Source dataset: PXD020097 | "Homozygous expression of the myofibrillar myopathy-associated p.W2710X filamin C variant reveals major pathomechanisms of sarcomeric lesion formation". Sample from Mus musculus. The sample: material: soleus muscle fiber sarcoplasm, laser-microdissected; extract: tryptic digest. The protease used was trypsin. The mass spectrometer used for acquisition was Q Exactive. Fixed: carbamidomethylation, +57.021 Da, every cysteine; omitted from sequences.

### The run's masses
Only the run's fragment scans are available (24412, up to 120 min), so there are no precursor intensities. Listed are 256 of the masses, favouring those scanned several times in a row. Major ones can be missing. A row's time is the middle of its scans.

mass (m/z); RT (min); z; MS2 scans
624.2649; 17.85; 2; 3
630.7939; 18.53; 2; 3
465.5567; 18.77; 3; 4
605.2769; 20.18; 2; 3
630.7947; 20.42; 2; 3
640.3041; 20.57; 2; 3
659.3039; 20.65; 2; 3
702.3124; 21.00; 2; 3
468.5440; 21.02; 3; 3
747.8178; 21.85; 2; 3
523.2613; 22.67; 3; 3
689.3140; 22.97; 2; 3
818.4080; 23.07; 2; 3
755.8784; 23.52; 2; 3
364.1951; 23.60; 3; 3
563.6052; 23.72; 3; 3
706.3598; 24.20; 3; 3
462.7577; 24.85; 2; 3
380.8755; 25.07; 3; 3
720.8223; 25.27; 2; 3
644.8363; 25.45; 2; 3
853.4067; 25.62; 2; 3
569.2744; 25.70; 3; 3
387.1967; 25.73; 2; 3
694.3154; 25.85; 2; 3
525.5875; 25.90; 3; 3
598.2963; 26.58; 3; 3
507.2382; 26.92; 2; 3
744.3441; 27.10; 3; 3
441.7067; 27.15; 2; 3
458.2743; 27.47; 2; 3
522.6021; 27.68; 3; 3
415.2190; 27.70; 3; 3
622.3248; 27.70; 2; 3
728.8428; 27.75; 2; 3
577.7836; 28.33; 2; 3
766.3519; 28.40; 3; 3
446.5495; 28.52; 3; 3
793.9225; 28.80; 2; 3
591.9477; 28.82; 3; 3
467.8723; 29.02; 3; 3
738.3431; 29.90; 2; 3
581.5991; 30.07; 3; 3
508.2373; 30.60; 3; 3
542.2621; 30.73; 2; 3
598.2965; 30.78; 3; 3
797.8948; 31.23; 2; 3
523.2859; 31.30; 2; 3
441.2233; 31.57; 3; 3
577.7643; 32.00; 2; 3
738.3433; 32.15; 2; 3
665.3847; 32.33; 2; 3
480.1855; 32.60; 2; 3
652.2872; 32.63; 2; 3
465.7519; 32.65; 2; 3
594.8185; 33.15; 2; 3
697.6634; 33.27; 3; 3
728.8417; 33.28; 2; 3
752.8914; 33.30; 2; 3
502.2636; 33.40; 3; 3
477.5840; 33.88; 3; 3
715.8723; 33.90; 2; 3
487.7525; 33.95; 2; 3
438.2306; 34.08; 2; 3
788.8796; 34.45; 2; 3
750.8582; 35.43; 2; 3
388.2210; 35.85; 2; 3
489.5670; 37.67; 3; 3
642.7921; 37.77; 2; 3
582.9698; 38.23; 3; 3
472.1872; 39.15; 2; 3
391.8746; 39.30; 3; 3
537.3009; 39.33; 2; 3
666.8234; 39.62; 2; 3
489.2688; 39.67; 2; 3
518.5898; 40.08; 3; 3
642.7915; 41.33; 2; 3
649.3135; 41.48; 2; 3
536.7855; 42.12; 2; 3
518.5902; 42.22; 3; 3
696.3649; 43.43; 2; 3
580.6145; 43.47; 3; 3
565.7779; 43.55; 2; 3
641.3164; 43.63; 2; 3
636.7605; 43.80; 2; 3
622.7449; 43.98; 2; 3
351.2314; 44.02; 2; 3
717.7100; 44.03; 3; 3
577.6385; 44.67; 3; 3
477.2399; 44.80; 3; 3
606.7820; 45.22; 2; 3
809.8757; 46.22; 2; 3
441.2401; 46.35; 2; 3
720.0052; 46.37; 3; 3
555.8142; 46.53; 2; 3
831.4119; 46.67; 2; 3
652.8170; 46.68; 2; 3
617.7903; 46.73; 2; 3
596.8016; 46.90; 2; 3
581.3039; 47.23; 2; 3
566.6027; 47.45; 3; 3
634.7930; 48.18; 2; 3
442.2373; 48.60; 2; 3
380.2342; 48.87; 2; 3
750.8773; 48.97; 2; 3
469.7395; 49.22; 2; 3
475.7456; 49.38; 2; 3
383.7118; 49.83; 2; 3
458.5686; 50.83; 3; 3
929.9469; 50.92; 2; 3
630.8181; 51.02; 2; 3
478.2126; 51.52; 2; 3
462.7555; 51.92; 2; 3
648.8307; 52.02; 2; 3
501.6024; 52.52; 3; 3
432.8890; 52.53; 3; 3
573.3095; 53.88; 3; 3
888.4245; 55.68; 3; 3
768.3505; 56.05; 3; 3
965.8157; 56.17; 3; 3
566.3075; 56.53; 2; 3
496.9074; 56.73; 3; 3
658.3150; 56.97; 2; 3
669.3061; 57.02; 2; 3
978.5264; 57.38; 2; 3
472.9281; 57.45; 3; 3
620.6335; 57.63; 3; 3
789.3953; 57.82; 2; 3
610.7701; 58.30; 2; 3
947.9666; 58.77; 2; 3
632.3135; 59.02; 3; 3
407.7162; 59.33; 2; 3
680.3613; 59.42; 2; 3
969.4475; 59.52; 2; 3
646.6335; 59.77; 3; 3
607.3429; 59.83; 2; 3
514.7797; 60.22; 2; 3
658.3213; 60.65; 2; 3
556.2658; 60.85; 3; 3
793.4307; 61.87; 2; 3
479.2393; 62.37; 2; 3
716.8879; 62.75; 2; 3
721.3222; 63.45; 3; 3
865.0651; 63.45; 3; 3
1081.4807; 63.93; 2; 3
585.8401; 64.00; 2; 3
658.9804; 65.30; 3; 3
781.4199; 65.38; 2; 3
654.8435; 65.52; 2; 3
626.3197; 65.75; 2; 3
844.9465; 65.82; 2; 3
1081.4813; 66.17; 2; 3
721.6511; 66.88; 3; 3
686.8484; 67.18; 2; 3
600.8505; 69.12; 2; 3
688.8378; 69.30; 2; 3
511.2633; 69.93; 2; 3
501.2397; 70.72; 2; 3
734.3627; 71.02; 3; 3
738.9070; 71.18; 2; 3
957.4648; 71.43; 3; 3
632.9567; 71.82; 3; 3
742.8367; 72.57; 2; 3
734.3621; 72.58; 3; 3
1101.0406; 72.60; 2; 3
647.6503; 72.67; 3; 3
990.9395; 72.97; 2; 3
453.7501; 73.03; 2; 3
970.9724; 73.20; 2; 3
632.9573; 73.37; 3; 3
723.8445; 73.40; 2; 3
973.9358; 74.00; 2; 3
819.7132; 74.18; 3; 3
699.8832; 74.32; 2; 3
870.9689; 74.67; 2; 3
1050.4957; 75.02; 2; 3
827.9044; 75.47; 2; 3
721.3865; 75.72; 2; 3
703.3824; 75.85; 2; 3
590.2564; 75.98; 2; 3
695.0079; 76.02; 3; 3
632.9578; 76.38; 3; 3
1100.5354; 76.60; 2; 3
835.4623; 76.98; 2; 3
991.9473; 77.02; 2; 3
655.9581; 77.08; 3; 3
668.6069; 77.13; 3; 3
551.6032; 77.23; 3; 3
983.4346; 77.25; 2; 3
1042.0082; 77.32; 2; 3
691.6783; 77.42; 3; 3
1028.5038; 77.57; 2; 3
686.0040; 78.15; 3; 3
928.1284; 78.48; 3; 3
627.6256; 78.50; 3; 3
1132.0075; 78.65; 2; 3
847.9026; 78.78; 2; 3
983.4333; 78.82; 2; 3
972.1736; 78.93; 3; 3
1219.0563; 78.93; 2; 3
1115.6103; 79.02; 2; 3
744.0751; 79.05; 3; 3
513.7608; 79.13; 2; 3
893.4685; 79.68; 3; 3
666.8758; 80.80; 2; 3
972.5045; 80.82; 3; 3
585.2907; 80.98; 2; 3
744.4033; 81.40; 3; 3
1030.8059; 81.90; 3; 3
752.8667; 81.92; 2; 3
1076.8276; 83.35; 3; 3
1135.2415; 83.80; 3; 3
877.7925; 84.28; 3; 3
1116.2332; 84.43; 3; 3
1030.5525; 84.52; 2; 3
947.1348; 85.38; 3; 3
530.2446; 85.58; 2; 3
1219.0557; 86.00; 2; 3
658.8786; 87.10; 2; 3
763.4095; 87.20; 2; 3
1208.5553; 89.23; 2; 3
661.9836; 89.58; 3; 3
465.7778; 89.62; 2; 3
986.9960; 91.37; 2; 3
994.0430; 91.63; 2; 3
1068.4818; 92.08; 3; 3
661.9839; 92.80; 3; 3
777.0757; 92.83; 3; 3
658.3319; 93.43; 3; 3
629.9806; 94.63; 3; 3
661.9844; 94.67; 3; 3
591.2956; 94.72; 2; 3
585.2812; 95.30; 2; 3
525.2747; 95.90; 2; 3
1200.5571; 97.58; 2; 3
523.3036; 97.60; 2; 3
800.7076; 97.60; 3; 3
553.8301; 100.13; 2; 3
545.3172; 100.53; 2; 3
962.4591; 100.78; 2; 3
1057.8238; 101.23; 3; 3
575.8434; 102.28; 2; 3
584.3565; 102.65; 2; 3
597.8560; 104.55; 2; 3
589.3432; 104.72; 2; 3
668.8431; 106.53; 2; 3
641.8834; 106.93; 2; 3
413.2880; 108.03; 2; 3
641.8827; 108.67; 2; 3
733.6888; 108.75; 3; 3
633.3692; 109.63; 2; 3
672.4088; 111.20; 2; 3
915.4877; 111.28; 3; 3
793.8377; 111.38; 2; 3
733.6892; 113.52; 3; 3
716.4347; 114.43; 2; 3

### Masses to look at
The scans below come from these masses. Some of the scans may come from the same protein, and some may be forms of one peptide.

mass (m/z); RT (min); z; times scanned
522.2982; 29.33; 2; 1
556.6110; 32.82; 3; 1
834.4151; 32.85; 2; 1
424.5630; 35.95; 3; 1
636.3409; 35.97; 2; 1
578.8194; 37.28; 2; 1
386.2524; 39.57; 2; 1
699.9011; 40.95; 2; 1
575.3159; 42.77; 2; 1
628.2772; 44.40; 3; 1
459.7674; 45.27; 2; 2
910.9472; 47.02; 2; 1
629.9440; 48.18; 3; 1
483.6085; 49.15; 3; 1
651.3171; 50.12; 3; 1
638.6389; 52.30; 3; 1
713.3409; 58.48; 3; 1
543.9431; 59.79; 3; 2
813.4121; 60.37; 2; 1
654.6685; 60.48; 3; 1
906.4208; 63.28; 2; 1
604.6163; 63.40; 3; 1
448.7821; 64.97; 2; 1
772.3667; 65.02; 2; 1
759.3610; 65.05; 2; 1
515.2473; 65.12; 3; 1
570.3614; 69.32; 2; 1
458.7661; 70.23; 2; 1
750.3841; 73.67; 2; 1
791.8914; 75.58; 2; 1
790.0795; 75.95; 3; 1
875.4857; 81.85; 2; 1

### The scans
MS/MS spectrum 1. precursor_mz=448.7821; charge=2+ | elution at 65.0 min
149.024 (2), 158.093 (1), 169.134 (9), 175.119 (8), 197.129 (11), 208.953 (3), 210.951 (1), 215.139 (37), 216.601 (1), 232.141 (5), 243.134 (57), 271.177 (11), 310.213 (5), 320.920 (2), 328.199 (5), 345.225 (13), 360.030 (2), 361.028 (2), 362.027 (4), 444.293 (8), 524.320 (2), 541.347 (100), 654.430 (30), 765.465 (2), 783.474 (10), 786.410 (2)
Fragment matches: 175.119 is y1 +R; 232.141 is y2 +G; 345.225 is y3 +I; 444.293 is y4 +V; 541.347 is y5 +P; 271.177 is y5^2+; 654.430 is y6 +I; 783.474 is y7 +E; 243.134 is b2 +IE; 158.093 is y1-NH3; 328.199 is y3-NH3; 524.320 is y5-NH3; 765.465 is y7-H2O; 215.139 is a2; 169.134 is int. PV-CO; 197.129 is int. PV; 310.213 is int. IPV
ID: IEIPVIGR
Confidence: very strong, 99%

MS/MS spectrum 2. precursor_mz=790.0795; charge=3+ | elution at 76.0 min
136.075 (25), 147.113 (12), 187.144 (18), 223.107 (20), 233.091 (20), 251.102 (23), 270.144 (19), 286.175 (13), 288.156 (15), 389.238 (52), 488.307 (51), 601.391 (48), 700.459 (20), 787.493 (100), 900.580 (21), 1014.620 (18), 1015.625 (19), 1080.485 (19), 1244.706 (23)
Fragment matches: 147.113 is y1 +K; 389.238 is y3 +LE; 488.307 is y4 +V; 601.391 is y5 +I; 700.459 is y6 +V; 787.493 is y7 +S; 900.580 is y8 +L; 1014.620 is y9 +N; 1244.706 is y11 +TE; 251.102 is b2 +YS; 233.091 is b2-H2O; 223.107 is a2; 270.144 is int. SVT-H2O; 288.156 is int. SVT; 136.075 is imm(Y); 1015.625 is y9 isotope
ID: YSVTATNSAGTATENLSVIVLEK
Confidence: strong, 90%

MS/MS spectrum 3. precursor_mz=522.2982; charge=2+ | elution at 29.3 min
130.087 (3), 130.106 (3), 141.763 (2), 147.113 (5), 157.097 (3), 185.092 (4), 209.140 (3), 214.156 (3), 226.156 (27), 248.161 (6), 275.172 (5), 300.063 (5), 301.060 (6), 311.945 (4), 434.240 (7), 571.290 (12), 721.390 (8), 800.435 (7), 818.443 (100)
Fragment matches: 147.113 is y1 +K; 248.161 is y2 +T; 434.240 is y3 +W; 721.390 is y6 +SIS; 818.443 is y7 +P; 226.156 is b2 +PK; 130.087 is y1-NH3; 800.435 is y7-H2O; 157.097 is int. PS-CO; 185.092 is int. PS; 571.290 is int. PSISW
ID: PKPSISWTK
Confidence: very strong, 99%

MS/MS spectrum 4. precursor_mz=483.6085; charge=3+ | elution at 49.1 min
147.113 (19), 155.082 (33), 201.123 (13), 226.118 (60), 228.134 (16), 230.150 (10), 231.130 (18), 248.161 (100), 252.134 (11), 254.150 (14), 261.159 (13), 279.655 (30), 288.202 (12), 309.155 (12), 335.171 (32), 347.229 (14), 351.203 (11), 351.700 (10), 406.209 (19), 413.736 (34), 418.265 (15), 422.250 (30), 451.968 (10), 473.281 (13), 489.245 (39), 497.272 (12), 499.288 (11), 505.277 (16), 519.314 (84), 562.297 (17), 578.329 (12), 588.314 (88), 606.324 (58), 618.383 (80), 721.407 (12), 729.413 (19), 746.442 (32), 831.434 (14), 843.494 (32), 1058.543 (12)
Fragment matches: 147.113 is y1 +K; 248.161 is y2 +T; 347.229 is y3 +V; 418.265 is y4 +A; 519.314 is y5 +T; 618.383 is y6 +V; 746.442 is y7 +Q; 843.494 is y8 +P; 422.250 is y8^2+; 254.150 is b3 +VPG; 351.203 is b4 +P; 505.277 is b6 +PG; 606.324 is b7 +T; 831.434 is b9 +PQ; 230.150 is y2-H2O; 201.123 is y4-NH3^2+; 729.413 is y7-NH3; 413.736 is y8-NH3^2+; 588.314 is b7-H2O; 578.329 is a7; 155.082 is int. PG; 226.118 is int. PQ; 228.134 is int. QV; 252.134 is int. PGP; 309.155 is int. GPPG; 406.209 is int. PGPPG; 497.272 is int. PQVTA
ID: VPGPPGTPQVTAVTK
Confidence: very strong, 98%

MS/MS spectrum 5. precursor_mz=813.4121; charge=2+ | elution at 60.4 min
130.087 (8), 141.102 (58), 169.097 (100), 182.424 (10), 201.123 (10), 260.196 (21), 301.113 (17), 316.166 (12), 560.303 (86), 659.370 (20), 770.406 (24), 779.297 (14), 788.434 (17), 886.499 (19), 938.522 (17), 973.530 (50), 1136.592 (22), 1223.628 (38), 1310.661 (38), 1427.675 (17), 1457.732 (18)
Fragment matches: 260.196 is y2 +LK; 560.303 is y5 +GQD; 659.370 is y6 +V; 886.499 is y8 +VQ; 973.530 is y9 +S; 1136.592 is y10 +Y; 1223.628 is y11 +S; 1310.661 is y12 +S; 1457.732 is y13 +F; 169.097 is b2 +PA; 316.166 is b3 +F; 130.087 is y1-NH3; 770.406 is y7-NH3; 141.102 is a2; 301.113 is int. GQD
ID: PAFSSYSVQVGQDLK
Confidence: very strong, 99%

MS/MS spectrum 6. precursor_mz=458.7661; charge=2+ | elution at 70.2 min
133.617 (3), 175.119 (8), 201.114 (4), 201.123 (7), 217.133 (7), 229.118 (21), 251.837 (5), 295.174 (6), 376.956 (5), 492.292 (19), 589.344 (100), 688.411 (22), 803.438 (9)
Fragment matches: 175.119 is y1 +R; 492.292 is y4 +FIG; 589.344 is y5 +P; 295.174 is y5^2+; 688.411 is y6 +V; 803.438 is y7 +D; 229.118 is b2 +ID; 201.123 is a2
ID: IDVPFIGR
Confidence: very strong, 99%

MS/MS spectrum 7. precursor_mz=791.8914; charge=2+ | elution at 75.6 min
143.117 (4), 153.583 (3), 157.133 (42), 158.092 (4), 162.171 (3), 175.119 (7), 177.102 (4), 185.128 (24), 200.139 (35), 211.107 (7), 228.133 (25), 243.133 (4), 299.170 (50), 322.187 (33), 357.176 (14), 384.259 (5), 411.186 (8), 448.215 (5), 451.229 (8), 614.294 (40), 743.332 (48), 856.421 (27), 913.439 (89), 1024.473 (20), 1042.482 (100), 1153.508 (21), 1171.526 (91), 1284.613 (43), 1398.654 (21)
Fragment matches: 175.119 is y1 +R; 322.187 is y2 +F; 451.229 is y3 +E; 614.294 is y4 +Y; 743.332 is y5 +E; 856.421 is y6 +I; 913.439 is y7 +G; 1042.482 is y8 +E; 1171.526 is y9 +E; 1284.613 is y10 +L; 1398.654 is y11 +N; 185.128 is b2 +AL; 299.170 is b3 +N; 158.092 is y1-NH3; 448.215 is y7-H2O^2+; 1024.473 is y8-H2O; 1153.508 is y9-H2O; 157.133 is a2; 200.139 is int. LN-CO; 228.133 is int. LN; 243.133 is int. LE; 357.176 is int. NLE
ID: ALNLEEGIEYEFR
Confidence: very strong, 99%

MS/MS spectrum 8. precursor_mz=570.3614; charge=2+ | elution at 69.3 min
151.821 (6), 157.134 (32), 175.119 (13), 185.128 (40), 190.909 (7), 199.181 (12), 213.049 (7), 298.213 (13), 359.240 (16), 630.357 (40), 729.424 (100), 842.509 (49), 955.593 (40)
Fragment matches: 175.119 is y1 +R; 359.240 is y3 +AI; 630.357 is y5 +K[Formyl]D; 729.424 is y6 +V; 842.509 is y7 +I; 955.593 is y8 +L; 185.128 is b2 +AL; 298.213 is b3 +L; 157.134 is a2
ID: ALLIVK[Formyl]DAIR
Confidence: strong, 90%

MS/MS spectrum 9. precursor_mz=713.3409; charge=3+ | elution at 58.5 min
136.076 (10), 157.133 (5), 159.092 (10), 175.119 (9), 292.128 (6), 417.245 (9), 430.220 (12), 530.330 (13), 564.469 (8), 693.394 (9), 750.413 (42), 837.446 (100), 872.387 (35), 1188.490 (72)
Fragment matches: 175.119 is y1 +R; 417.245 is y3 +IE; 530.330 is y4 +I; 693.394 is y5 +Y; 750.413 is y6 +G; 837.446 is y7 +S; 430.220 is b3 +WSR; 872.387 is b7; 1188.490 is b11; 136.076 is imm(Y); 159.092 is imm(W)
ID: WSRPETDGGSDISGYIIER
Confidence: very strong, 99%

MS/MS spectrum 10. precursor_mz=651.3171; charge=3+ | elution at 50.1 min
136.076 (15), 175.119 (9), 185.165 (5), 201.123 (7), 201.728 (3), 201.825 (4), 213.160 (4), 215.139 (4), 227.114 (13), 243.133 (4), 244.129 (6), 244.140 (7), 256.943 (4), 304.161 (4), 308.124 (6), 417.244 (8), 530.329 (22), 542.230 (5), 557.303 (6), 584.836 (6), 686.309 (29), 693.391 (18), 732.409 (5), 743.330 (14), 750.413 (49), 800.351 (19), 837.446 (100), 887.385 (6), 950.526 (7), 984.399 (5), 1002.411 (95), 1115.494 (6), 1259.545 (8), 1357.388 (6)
Relative to scan 9, the neutral mass is about 186.07 Da lighter. The peaks in common include scan 9's y1, y3, y4, y5, y6 and y7. Shifted by that mass: that scan's b7 to 686.309 (b6 here), b11 to 1002.411 (b10 here).
Fragment matches: 175.119 is y1 +R; 304.161 is y2 +E; 417.244 is y3 +I; 530.329 is y4 +I; 693.391 is y5 +Y; 750.413 is y6 +G; 837.446 is y7 +S; 950.526 is y8 +I; 244.140 is b2 +SR; 686.309 is b6; 743.330 is b7 +G; 800.351 is b8 +G; 887.385 is b9 +S; 1002.411 is b10 +D; 1115.494 is b11 +I; 1259.545 is b13 +SG; 732.409 is y6-H2O; 227.114 is b2-NH3; 984.399 is b10-H2O; 201.123 is int. IS; 215.139 is int. IE-CO; 243.133 is int. IE; 308.124 is int. SGY; 136.076 is imm(Y)
ID: SRPETDGGSDISGYIIER
Confidence: very strong, 99%

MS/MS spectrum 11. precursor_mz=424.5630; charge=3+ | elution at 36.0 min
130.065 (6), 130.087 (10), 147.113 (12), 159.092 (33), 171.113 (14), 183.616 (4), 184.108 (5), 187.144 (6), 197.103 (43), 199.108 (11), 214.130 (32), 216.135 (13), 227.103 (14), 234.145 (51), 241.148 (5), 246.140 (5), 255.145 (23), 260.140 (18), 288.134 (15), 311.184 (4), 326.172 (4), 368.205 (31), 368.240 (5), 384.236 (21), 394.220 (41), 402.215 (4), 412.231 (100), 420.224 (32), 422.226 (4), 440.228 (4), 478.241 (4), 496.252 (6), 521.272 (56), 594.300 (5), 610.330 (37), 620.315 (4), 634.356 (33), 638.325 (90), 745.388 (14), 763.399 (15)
Fragment matches: 147.113 is y1 +K; 234.145 is y2 +S; 420.224 is y3 +W; 521.272 is y4 +T; 634.356 is y5 +I; 763.399 is y6 +E; 214.130 is b2 +GR; 311.184 is b3 +P; 412.231 is b4 +T; 255.145 is b5^2+ +P; 638.325 is b6 +E; 130.087 is y1-NH3; 216.135 is y2-H2O; 402.215 is y3-H2O; 745.388 is y6-H2O; 197.103 is b2-NH3; 394.220 is b4-H2O; 246.140 is b5-H2O^2+; 620.315 is b6-H2O; 384.236 is a4; 610.330 is a6; 171.113 is int. PT-CO; 199.108 is int. PT; 227.103 is int. PE; 260.140 is int. TW-CO; 288.134 is int. TW; 159.092 is imm(W)
ID: GRPTPEITWSK
Confidence: very strong, 99%

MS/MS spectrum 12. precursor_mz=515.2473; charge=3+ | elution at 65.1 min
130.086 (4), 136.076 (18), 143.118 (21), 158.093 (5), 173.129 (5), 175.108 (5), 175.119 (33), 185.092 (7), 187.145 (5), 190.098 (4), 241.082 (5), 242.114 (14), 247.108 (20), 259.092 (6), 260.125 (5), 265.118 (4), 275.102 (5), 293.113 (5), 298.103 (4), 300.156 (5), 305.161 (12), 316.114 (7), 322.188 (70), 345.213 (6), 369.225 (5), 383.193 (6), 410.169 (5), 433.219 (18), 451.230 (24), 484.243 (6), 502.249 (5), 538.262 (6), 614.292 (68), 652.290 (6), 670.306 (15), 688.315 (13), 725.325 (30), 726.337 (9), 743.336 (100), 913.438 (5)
Fragment matches: 175.119 is y1 +R; 322.188 is y2 +F; 451.230 is y3 +E; 614.292 is y4 +Y; 743.336 is y5 +E; 913.438 is y7 +GI; 260.125 is b3 +TTG; 502.249 is b5 +LE; 688.315 is b7 +EG; 158.093 is y1-NH3; 305.161 is y2-NH3; 433.219 is y3-H2O; 725.325 is y5-H2O; 185.092 is b2-H2O; 242.114 is b3-H2O; 484.243 is b5-H2O; 670.306 is b7-H2O; 175.108 is a2; 241.082 is int. EE-H2O; 259.092 is int. EE; 265.118 is int. EY-CO; 275.102 is int. EY-H2O; 293.113 is int. EY; 298.103 is int. EEG-H2O; 300.156 is int. GLE; 316.114 is int. EEG; 136.076 is imm(Y)
ID: TTGLEEGIEYEFR
Confidence: very strong, 99%

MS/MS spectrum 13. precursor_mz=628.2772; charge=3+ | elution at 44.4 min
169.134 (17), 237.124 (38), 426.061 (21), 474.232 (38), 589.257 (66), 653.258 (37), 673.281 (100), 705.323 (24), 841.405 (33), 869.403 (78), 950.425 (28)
Fragment matches: 653.258 is y5; 673.281 is b5; 869.403 is b7 +PV; 474.232 is y4-CH4SO; 589.257 is y5-CH4SO; 950.425 is y8-CH4SO; 841.405 is a7
ID: EREEEPVFDVDSEM[Oxidation]R
Confidence: weak, 60%
Also possible: anything else [weak, 40%]

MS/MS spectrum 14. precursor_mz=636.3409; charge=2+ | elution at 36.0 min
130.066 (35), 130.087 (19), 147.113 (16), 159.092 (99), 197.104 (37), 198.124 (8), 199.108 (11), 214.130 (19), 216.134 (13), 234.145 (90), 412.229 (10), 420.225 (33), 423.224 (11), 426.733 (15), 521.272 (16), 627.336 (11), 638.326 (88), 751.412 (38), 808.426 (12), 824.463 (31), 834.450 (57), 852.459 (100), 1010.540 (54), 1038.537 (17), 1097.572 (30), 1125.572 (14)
Same neutral mass as scan 11, in a different charge state and at about the same time. Shared peaks include that scan's b2, b4, b6, y1, y2, y3 and y4.
Fragment matches: 147.113 is y1 +K; 234.145 is y2 +S; 420.225 is y3 +W; 521.272 is y4 +T; 214.130 is b2 +GR; 412.229 is b4 +PT; 638.326 is b6 +PE; 751.412 is b7 +I; 852.459 is b8 +T; 426.733 is b8^2+; 1038.537 is b9 +W; 1125.572 is b10 +S; 130.087 is y1-NH3; 216.134 is y2-H2O; 197.104 is b2-NH3; 834.450 is b8-H2O; 824.463 is a8; 1010.540 is a9; 1097.572 is a10; 627.336 is precursor-H2O^2+; 199.108 is int. PT; 159.092 is imm(W)
ID: GRPTPEITWSK
Confidence: very strong, 99%

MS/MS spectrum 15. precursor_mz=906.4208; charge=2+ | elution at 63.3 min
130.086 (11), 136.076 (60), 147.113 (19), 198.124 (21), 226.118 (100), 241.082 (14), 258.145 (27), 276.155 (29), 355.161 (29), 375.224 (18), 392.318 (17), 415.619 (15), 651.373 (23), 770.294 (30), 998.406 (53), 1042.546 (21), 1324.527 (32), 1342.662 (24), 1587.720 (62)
Fragment matches: 147.113 is y1 +K; 276.155 is y2 +E; 375.224 is y3 +V; 651.373 is y5 +YI; 1042.546 is y8 +IDY; 1342.662 is y12; 226.118 is b2 +PQ; 355.161 is b3 +E; 770.294 is b8; 998.406 is b10 +ID; 1324.527 is b12 +YY; 130.086 is y1-NH3; 258.145 is y2-H2O; 198.124 is a2; 136.076 is imm(Y)
ID: PQEDGGADIDYYIVEK
Confidence: very strong, 99%

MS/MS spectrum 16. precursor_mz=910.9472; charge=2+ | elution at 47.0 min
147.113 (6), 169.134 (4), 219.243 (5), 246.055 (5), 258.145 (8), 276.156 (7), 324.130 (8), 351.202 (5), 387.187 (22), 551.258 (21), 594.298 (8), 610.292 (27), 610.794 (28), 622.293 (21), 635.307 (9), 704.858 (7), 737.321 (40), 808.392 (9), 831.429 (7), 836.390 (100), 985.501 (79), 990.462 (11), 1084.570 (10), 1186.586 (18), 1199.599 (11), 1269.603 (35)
Fragment matches: 147.113 is y1 +K; 276.156 is y2 +E; 635.307 is y5 +MVE; 831.429 is y7 +PV; 985.501 is y9 +PG; 1084.570 is y10 +V; 1199.599 is y11 +D; 551.258 is b6; 622.293 is b7 +A; 737.321 is b8 +D; 836.390 is b9 +V; 990.462 is b11 +PG; 1186.586 is b13 +PV; 258.145 is y2-H2O; 387.187 is y3-H2O; 594.298 is a7; 808.392 is a9; 324.130 is int. GEH; 351.202 is int. VPGP
ID: AGVGEHADVPGPVMVEEK
Confidence: strong, 90%

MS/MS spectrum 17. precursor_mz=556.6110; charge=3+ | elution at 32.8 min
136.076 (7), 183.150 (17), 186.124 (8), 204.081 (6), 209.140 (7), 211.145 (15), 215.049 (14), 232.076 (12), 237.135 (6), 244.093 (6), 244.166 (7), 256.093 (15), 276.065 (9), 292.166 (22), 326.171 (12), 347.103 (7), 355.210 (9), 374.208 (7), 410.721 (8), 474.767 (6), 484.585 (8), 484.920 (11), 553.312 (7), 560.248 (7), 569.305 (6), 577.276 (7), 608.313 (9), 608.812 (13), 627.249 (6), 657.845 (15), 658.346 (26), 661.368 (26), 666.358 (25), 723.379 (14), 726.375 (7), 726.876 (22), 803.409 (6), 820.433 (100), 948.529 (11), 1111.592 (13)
Fragment matches: 244.166 is y2 +PK; 569.305 is y5 +PNN; 666.358 is y6 +P; 723.379 is y7 +G; 820.433 is y8 +P; 410.721 is y8^2+; 948.529 is y9 +K; 474.767 is y9^2+; 1111.592 is y10 +Y; 661.368 is y12^2+ +PI; 232.076 is b2 +AC; 347.103 is b3 +D; 803.409 is y8-NH3; 204.081 is a2; 183.150 is int. PI-CO; 211.145 is int. PI; 276.065 is int. CD; 292.166 is int. YK; 326.171 is int. DPI; 374.208 is int. PIY; 577.276 is int. PGPPNN; 136.076 is imm(Y)
ID: ACDPIYKPGPPNNPK
Confidence: very strong, 99%

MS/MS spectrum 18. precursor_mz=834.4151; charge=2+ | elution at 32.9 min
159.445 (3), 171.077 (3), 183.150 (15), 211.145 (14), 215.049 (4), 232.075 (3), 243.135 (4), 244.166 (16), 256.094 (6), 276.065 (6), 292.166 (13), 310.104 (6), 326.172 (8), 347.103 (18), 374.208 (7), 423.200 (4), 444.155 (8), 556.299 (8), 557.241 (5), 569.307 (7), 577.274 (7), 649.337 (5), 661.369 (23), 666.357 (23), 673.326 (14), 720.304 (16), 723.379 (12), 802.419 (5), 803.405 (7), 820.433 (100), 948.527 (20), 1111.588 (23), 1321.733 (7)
The same neutral mass as scan 17, at another charge and at about the same time. The peaks in common include that scan's y2, y5, y6, y7, y8, y9, y10 and y12^2+.
Fragment matches: 244.166 is y2 +PK; 569.307 is y5 +PNN; 666.357 is y6 +P; 723.379 is y7 +G; 820.433 is y8 +P; 948.527 is y9 +K; 1111.588 is y10 +Y; 556.299 is y10^2+; 1321.733 is y12 +PI; 661.369 is y12^2+; 232.075 is b2 +AC; 347.103 is b3 +D; 444.155 is b4 +P; 557.241 is b5 +I; 720.304 is b6 +Y; 649.337 is y6-NH3; 803.405 is y8-NH3; 183.150 is int. PI-CO; 211.145 is int. PI; 276.065 is int. CD; 292.166 is int. YK; 326.172 is int. DPI; 374.208 is int. PIY; 423.200 is int. PPNN; 577.274 is int. PGPPNN
ID: ACDPIYKPGPPNNPK
Confidence: very strong, 99%

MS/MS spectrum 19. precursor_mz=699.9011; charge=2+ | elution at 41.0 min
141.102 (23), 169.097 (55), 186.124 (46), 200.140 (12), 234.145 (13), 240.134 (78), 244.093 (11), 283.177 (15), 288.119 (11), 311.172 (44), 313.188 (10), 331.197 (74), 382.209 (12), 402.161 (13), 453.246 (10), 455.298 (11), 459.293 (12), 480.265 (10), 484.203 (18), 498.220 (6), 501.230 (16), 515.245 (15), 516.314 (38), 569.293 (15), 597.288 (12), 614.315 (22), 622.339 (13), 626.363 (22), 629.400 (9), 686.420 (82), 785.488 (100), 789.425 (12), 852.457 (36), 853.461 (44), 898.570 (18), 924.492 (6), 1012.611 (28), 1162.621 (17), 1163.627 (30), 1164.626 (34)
Fragment matches: 234.145 is y2 +SK; 331.197 is y3 +P; 459.293 is y4 +K; 516.314 is y5 +G; 629.400 is y6 +I; 686.420 is y7 +G; 785.488 is y8 +V; 898.570 is y9 +I; 1012.611 is y10 +N; 501.230 is b5; 614.315 is b6 +I; 313.188 is y3-H2O; 169.097 is b2-H2O; 240.134 is b3-H2O; 484.203 is b5-NH3; 597.288 is b6-NH3; 186.124 is int. GK; 244.093 is int. EN; 283.177 is int. GKP; 288.119 is int. SAE; 402.161 is int. SAEN
ID: VSAENIVGIGKPSK
Confidence: very strong, 99%

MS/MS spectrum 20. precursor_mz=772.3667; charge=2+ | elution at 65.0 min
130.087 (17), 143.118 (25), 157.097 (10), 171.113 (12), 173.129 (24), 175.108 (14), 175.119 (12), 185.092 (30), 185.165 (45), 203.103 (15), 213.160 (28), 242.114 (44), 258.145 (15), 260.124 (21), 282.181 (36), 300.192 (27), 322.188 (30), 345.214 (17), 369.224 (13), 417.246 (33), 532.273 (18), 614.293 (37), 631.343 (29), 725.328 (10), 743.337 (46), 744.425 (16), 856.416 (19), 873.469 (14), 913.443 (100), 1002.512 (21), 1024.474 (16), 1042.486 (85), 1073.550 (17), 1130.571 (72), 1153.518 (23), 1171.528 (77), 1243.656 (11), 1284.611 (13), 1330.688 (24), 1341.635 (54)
The same neutral mass as scan 12, in a different charge state and at about the same time. Recurring here: scan 12's b3, y1, y2, y4, y5 and y7.
Fragment matches: 175.119 is y1 +R; 322.188 is y2 +F; 614.293 is y4 +YE; 743.337 is y5 +E; 856.416 is y6 +I; 913.443 is y7 +G; 1042.486 is y8 +E; 1171.528 is y9 +E; 1284.611 is y10 +L; 1341.635 is y11 +G; 203.103 is b2 +TT; 260.124 is b3 +G; 725.328 is y5-H2O; 1024.474 is y8-H2O; 1153.518 is y9-H2O; 185.092 is b2-H2O; 242.114 is b3-H2O; 175.108 is a2; 143.118 is int. GL-CO; 171.113 is int. GL
ID: TTGLEEGIEYEFR
Confidence: very strong, 99%

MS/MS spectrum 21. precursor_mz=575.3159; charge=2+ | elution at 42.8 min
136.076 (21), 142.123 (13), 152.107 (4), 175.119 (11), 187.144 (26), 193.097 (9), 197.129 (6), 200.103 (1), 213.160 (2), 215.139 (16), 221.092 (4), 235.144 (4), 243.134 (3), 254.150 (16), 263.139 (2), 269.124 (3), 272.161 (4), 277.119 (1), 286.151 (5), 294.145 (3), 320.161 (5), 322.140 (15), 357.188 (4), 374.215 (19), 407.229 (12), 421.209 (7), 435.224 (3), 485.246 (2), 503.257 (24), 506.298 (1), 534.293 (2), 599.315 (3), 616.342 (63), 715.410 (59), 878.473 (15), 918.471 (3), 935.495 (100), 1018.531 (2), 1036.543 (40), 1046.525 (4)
Fragment matches: 175.119 is y1 +R; 374.215 is y3 +AQ; 503.257 is y4 +E; 616.342 is y5 +I; 715.410 is y6 +V; 878.473 is y7 +Y; 935.495 is y8 +G; 1036.543 is y9 +T; 215.139 is b2 +IT; 272.161 is b3 +G; 435.224 is b4 +Y; 534.293 is b5 +V; 286.151 is y2-NH3; 357.188 is y3-NH3; 485.246 is y4-H2O; 599.315 is y5-NH3; 918.471 is y8-NH3; 1018.531 is y9-H2O; 197.129 is b2-H2O; 254.150 is b3-H2O; 187.144 is a2; 407.229 is a4; 506.298 is a5; 193.097 is int. GY-CO; 200.103 is int. AQ; 213.160 is int. VI; 221.092 is int. GY; 235.144 is int. YV-CO; 243.134 is int. IE; 263.139 is int. YV; 320.161 is int. GYV; 322.140 is int. TGY; 421.209 is int. TGYV; 136.076 is imm(Y)
ID: ITGYVIEAQR
Confidence: very strong, 99%

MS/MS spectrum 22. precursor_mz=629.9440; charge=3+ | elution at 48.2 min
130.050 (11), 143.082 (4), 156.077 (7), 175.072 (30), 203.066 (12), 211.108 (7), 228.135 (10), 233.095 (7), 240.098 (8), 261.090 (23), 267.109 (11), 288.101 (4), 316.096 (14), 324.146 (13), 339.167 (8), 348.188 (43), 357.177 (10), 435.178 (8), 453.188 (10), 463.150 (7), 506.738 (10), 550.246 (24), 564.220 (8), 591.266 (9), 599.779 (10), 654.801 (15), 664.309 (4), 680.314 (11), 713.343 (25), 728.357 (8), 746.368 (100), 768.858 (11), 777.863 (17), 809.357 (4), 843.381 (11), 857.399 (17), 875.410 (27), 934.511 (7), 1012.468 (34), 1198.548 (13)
Fragment matches: 348.188 is y4; 550.246 is y6 +SD; 746.368 is y8 +PV; 875.410 is y9 +E; 1012.468 is y10 +H; 506.738 is y10^2+; 1198.548 is y11 +W; 599.779 is y11^2+; 713.343 is y13^2+ +VQ; 777.863 is y14^2+ +E; 843.381 is y15^2+ +M; 203.066 is b2 +DS; 463.150 is b4 +ME; 728.357 is y8-H2O; 857.399 is y9-H2O; 591.266 is y11-NH3^2+; 654.801 is y12-H2O^2+; 768.858 is y14-H2O^2+; 316.096 is b3-H2O; 175.072 is a2; 228.135 is int. VQ; 233.095 is int. ME-CO; 261.090 is int. ME; 267.109 is int. HE; 324.146 is int. WH; 339.167 is int. EVQ-H2O; 357.177 is int. EVQ; 435.178 is int. WHE-H2O; 453.188 is int. WHE
ID: DSMEVQWHEPVSDGGSK
Confidence: very strong, 99%

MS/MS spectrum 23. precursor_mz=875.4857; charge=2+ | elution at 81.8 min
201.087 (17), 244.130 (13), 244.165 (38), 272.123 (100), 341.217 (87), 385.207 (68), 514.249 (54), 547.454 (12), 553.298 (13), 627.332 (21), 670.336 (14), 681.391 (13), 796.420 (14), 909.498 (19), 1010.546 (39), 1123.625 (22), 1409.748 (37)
Fragment matches: 244.165 is y2 +PK; 341.217 is y3 +P; 553.298 is y5 +PD; 681.391 is y6 +K; 796.420 is y7 +D; 909.498 is y8 +L; 1010.546 is y9 +T; 1123.625 is y10 +I; 201.087 is b2 +[Formyl]-TA; 272.123 is b3 +A; 385.207 is b4 +I; 514.249 is b5 +E; 627.332 is b6 +I; 1409.748 is b13; 244.130 is a3
ID: [Formyl]-TAAIEIITLDKPDPPK
Confidence: strong, 90%

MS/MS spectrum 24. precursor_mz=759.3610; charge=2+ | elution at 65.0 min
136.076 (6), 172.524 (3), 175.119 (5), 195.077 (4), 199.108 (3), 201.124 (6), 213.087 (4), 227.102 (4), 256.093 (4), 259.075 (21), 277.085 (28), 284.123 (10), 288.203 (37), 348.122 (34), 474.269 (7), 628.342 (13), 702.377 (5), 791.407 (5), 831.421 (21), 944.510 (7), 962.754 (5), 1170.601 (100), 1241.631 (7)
Fragment matches: 175.119 is y1 +R; 288.203 is y2 +L; 474.269 is y4 +AD; 702.377 is y6 +LD; 831.421 is y7 +E; 944.510 is y8 +I; 1170.601 is y10 +PE; 1241.631 is y11 +A; 277.085 is b2 +M[Oxidation]E; 348.122 is b3 +A; 213.087 is b2-CH4SO; 259.075 is b2-H2O; 284.123 is b3-CH4SO; 199.108 is int. PE-CO; 227.102 is int. PE
ID: M[Oxidation]EAPEIELDADLR
Confidence: very strong, 99%

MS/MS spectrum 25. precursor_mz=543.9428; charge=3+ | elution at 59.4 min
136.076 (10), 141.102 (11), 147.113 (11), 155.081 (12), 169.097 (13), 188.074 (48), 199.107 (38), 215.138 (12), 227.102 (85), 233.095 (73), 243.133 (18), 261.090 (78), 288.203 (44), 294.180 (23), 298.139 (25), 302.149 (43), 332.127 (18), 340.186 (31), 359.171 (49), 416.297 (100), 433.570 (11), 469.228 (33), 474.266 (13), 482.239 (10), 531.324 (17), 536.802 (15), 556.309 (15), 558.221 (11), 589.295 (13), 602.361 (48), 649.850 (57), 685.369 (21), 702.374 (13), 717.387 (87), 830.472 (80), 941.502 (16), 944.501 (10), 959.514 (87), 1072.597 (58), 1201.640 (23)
Fragment matches: 147.113 is y1 +K; 416.297 is y3 +LR; 531.324 is y4 +D; 602.361 is y5 +A; 717.387 is y6 +D; 830.472 is y7 +L; 959.514 is y8 +E; 1072.597 is y9 +I; 536.802 is y9^2+; 1201.640 is y10 +E; 649.850 is y11^2+ +P; 433.570 is y11^3+; 685.369 is y12^2+ +A; 261.090 is b2 +ME; 332.127 is b3 +A; 558.221 is b5 +PE; 941.502 is y8-H2O; 233.095 is a2; 141.102 is int. AP-CO; 169.097 is int. AP; 199.107 is int. PE-CO; 215.138 is int. EI-CO; 227.102 is int. PE; 243.133 is int. EI; 298.139 is int. EAP; 340.186 is int. PEI; 469.228 is int. PEIE
ID: MEAPEIELDADLRK
Confidence: very strong, 99%

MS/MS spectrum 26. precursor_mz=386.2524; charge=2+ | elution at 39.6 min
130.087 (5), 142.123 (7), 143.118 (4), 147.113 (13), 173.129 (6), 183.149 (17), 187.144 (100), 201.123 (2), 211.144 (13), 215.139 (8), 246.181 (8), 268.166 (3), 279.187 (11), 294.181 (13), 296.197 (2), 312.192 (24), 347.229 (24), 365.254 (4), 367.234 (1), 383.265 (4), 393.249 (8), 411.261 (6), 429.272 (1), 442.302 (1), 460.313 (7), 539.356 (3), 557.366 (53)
Fragment matches: 147.113 is y1 +K; 246.181 is y2 +V; 347.229 is y3 +T; 460.313 is y4 +I; 557.366 is y5 +P; 279.187 is y5^2+; 215.139 is b2 +TI; 312.192 is b3 +P; 130.087 is y1-NH3; 442.302 is y4-H2O; 539.356 is y5-H2O; 294.181 is b3-H2O; 187.144 is a2; 173.129 is int. TV-CO; 183.149 is int. IP-CO; 201.123 is int. TV; 211.144 is int. IP; 411.261 is int. PITV
ID: TIPITVK
Confidence: very strong, 98%

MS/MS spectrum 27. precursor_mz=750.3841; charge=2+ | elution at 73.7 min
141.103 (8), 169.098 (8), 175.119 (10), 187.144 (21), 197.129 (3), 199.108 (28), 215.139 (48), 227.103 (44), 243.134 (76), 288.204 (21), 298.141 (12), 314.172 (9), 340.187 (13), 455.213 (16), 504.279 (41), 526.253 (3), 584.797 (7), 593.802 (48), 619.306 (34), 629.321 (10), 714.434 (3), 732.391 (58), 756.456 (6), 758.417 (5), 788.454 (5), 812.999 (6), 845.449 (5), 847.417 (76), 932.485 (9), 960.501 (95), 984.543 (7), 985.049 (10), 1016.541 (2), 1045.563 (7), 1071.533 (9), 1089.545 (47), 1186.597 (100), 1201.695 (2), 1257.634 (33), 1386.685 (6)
Fragment matches: 175.119 is y1 +R; 288.204 is y2 +L; 504.279 is y4 +SE; 619.306 is y5 +D; 732.391 is y6 +L; 847.417 is y7 +D; 960.501 is y8 +L; 1089.545 is y9 +E; 1186.597 is y10 +P; 593.802 is y10^2+; 1257.634 is y11 +A; 629.321 is y11^2+; 1386.685 is y12 +E; 243.134 is b2 +LE; 314.172 is b3 +A; 1071.533 is y9-H2O; 584.797 is y10-H2O^2+; 215.139 is a2; 141.103 is int. AP-CO; 169.098 is int. AP; 199.108 is int. PE-CO; 227.103 is int. PE; 298.141 is int. EAP; 340.187 is int. PEL; 455.213 is int. PELD
ID: LEAPELDLDSELR
Confidence: very strong, 99%

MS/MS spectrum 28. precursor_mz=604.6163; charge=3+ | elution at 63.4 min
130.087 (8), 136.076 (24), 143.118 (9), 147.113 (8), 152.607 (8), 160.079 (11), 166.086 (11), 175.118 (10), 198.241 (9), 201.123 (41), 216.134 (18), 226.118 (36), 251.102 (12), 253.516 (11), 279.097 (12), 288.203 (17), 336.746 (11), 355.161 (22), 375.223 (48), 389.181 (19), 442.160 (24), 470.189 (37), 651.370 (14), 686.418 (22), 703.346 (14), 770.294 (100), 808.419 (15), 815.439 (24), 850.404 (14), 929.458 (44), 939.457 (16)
The same neutral mass as scan 15, at another charge and at about the same time. Shared peaks include that scan's b2, b3, b8, y1, y3 and y5.
Fragment matches: 147.113 is y1 +K; 375.223 is y3 +VE; 651.370 is y5 +YI; 929.458 is y7 +DY; 226.118 is b2 +PQ; 355.161 is b3 +E; 470.189 is b4 +D; 770.294 is b8; 130.087 is y1-NH3; 251.102 is int. DY-CO; 279.097 is int. DY; 442.160 is int. DYY; 136.076 is imm(Y)
ID: PQEDGGADIDYYIVEK
Confidence: very strong, 99%

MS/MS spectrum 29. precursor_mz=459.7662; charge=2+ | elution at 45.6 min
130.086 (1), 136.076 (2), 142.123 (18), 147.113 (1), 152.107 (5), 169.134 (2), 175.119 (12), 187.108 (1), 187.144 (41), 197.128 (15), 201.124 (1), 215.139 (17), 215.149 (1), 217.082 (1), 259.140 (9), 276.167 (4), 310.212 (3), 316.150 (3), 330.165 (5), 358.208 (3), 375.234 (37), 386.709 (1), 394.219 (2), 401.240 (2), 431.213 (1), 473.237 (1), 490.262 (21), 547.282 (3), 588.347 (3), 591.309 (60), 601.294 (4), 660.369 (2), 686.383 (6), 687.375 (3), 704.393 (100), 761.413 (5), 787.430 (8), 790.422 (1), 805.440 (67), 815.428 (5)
Fragment matches: 175.119 is y1 +R; 276.167 is y2 +T; 375.234 is y3 +V; 490.262 is y4 +D; 591.309 is y5 +T; 704.393 is y6 +L; 805.440 is y7 +T; 215.139 is b2 +IT; 259.140 is y2-NH3; 358.208 is y3-NH3; 473.237 is y4-NH3; 686.383 is y6-H2O; 787.430 is y7-H2O; 394.219 is y7-H2O^2+; 197.128 is b2-H2O; 310.212 is b3-H2O; 187.144 is a2; 201.124 is int. VT; 217.082 is int. TD; 316.150 is int. TDV; 330.165 is int. LTD; 431.213 is int. TLTD
ID: ITLTDVTR
Confidence: very strong, 99%

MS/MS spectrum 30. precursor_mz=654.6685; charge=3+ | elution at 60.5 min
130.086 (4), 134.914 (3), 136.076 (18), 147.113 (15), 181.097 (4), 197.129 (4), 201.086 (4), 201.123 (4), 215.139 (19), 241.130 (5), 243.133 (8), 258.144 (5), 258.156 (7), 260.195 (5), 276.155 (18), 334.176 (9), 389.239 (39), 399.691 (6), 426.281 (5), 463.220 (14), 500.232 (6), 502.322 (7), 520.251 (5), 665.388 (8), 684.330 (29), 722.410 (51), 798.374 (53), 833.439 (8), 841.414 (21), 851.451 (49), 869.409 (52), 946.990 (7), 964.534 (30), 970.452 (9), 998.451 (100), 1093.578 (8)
Fragment matches: 147.113 is y1 +K; 276.155 is y2 +E; 389.239 is y3 +L; 502.322 is y4 +I; 665.388 is y5 +Y; 722.410 is y6 +G; 851.451 is y7 +E; 964.534 is y8 +I; 1093.578 is y9 +E; 258.156 is b2 +TR; 684.330 is b6; 798.374 is b8 +GG; 399.691 is b8^2+; 869.409 is b9 +A; 998.451 is b10 +E; 130.086 is y1-NH3; 258.144 is y2-H2O; 833.439 is y7-H2O; 241.130 is b2-NH3; 841.414 is a9; 970.452 is a10; 197.129 is int. PV; 201.086 is int. AE; 215.139 is int. EI-CO; 243.133 is int. EI; 334.176 is int. GYI; 463.220 is int. IEGY; 136.076 is imm(Y)
ID: TRPVDDGGAEIEGYILEK
Confidence: very strong, 99%

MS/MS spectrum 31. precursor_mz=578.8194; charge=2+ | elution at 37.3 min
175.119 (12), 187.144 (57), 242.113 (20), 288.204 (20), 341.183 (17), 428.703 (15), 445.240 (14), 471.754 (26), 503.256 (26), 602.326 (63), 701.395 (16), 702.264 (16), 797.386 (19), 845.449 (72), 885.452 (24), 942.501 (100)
Fragment matches: 175.119 is y1 +R; 503.256 is y4 +AQE; 602.326 is y5 +V; 701.395 is y6 +V; 845.449 is y8 +GS; 942.501 is y9 +P; 471.754 is y9^2+; 187.144 is a2; 242.113 is int. PGS; 341.183 is int. PGSV
ID: TIPGSVVAQER
Confidence: very strong, 99%

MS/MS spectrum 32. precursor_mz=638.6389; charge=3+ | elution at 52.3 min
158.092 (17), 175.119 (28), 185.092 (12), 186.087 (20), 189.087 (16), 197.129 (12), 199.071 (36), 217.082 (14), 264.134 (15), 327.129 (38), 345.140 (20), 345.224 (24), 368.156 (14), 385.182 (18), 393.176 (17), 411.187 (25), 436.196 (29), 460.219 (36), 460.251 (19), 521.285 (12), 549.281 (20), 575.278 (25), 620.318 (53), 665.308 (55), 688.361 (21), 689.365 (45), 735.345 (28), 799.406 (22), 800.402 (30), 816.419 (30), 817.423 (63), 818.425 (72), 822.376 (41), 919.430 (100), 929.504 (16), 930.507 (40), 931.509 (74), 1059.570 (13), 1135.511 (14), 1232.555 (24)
Fragment matches: 175.119 is y1 +R; 436.196 is y3 +TC; 549.281 is y4 +I; 620.318 is y5 +A; 735.345 is y6 +D; 822.376 is y7 +S; 919.430 is y8 +P; 460.219 is y8^2+; 1135.511 is y10 +SE; 1232.555 is y11 +P; 665.308 is y12^2+ +P; 186.087 is b2 +NA; 385.182 is b5 +AGA; 368.156 is b5-NH3; 158.092 is a2; 185.092 is int. SP; 189.087 is int. SE-CO; 199.071 is int. SE-H2O; 217.082 is int. SE; 411.187 is int. PPSE
ID: NAAGAISPPSEPSDAITCR
Confidence: very strong, 99%

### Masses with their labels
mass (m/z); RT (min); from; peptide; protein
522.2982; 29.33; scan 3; PKPSISWTK; Ttn
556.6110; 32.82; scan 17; ACDPIYKPGPPNNPK; Ttn
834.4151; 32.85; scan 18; ACDPIYKPGPPNNPK; Ttn
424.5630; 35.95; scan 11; GRPTPEITWSK; Ttn
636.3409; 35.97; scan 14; GRPTPEITWSK; Ttn
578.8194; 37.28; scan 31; TIPGSVVAQER; Ttn
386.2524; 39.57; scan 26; TIPITVK; Ttn
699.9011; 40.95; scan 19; VSAENIVGIGKPSK; Ttn
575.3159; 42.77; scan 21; ITGYVIEAQR; Ttn
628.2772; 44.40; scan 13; EREEEPVFDVDSEM[Oxidation]R (uncertain); Ttn, if the peptide is right
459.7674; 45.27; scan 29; ITLTDVTR; Ttn
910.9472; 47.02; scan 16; AGVGEHADVPGPVMVEEK; Ttn
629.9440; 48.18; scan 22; DSMEVQWHEPVSDGGSK; Ttn
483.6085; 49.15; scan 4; VPGPPGTPQVTAVTK; Ttn
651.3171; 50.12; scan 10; SRPETDGGSDISGYIIER; Ttn
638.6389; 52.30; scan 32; NAAGAISPPSEPSDAITCR; Ttn
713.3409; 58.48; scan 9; WSRPETDGGSDISGYIIER; Ttn
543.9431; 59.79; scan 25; MEAPEIELDADLRK; Ttn
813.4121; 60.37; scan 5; PAFSSYSVQVGQDLK; Ttn
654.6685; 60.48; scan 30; TRPVDDGGAEIEGYILEK; Ttn
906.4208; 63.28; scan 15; PQEDGGADIDYYIVEK; Ttn
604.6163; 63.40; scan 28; PQEDGGADIDYYIVEK; Ttn
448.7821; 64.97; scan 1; IEIPVIGR; Ttn
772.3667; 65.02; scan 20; TTGLEEGIEYEFR; Ttn
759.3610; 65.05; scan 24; M[Oxidation]EAPEIELDADLR; Ttn
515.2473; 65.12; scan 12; TTGLEEGIEYEFR; Ttn
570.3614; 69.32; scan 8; ALLIVK[Formyl]DAIR; Ttn
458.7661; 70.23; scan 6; IDVPFIGR; Ttn
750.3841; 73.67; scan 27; LEAPELDLDSELR; Ttn
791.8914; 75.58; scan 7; ALNLEEGIEYEFR; Ttn
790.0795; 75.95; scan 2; YSVTATNSAGTATENLSVIVLEK; Ttn
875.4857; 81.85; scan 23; [Formyl]-TAAIEIITLDKPDPPK; Ttn

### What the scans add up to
- Scans 1, 2, 3, 4, 5, 6, 7, 8, 9, 10, 11, 12, 14, 15, 16, 17, 18, 19, 20, 21, 22, 23, 24, 25, 26, 27, 28, 29, 30, 31 and 32: 27 peptides of Titin (Ttn, A2ASS6). These scans cover residues 22785-22794, 23047-23061, 23224-23242, 23844-23851, 23956-23963, 24144-24160, 24191-24217, 24620-24634, 24708-24725, 25023-25037, 25046-25054, 25101-25116, 25273-25285, 25470-25479, 25808-25820, 25839-25849, 26120-26127, 26171-26193, 26580-26586, 26712-26729, 26880-26904, 27696-27711 and 27792-27810 of its 35213 residues. Scan 13 may belong here too.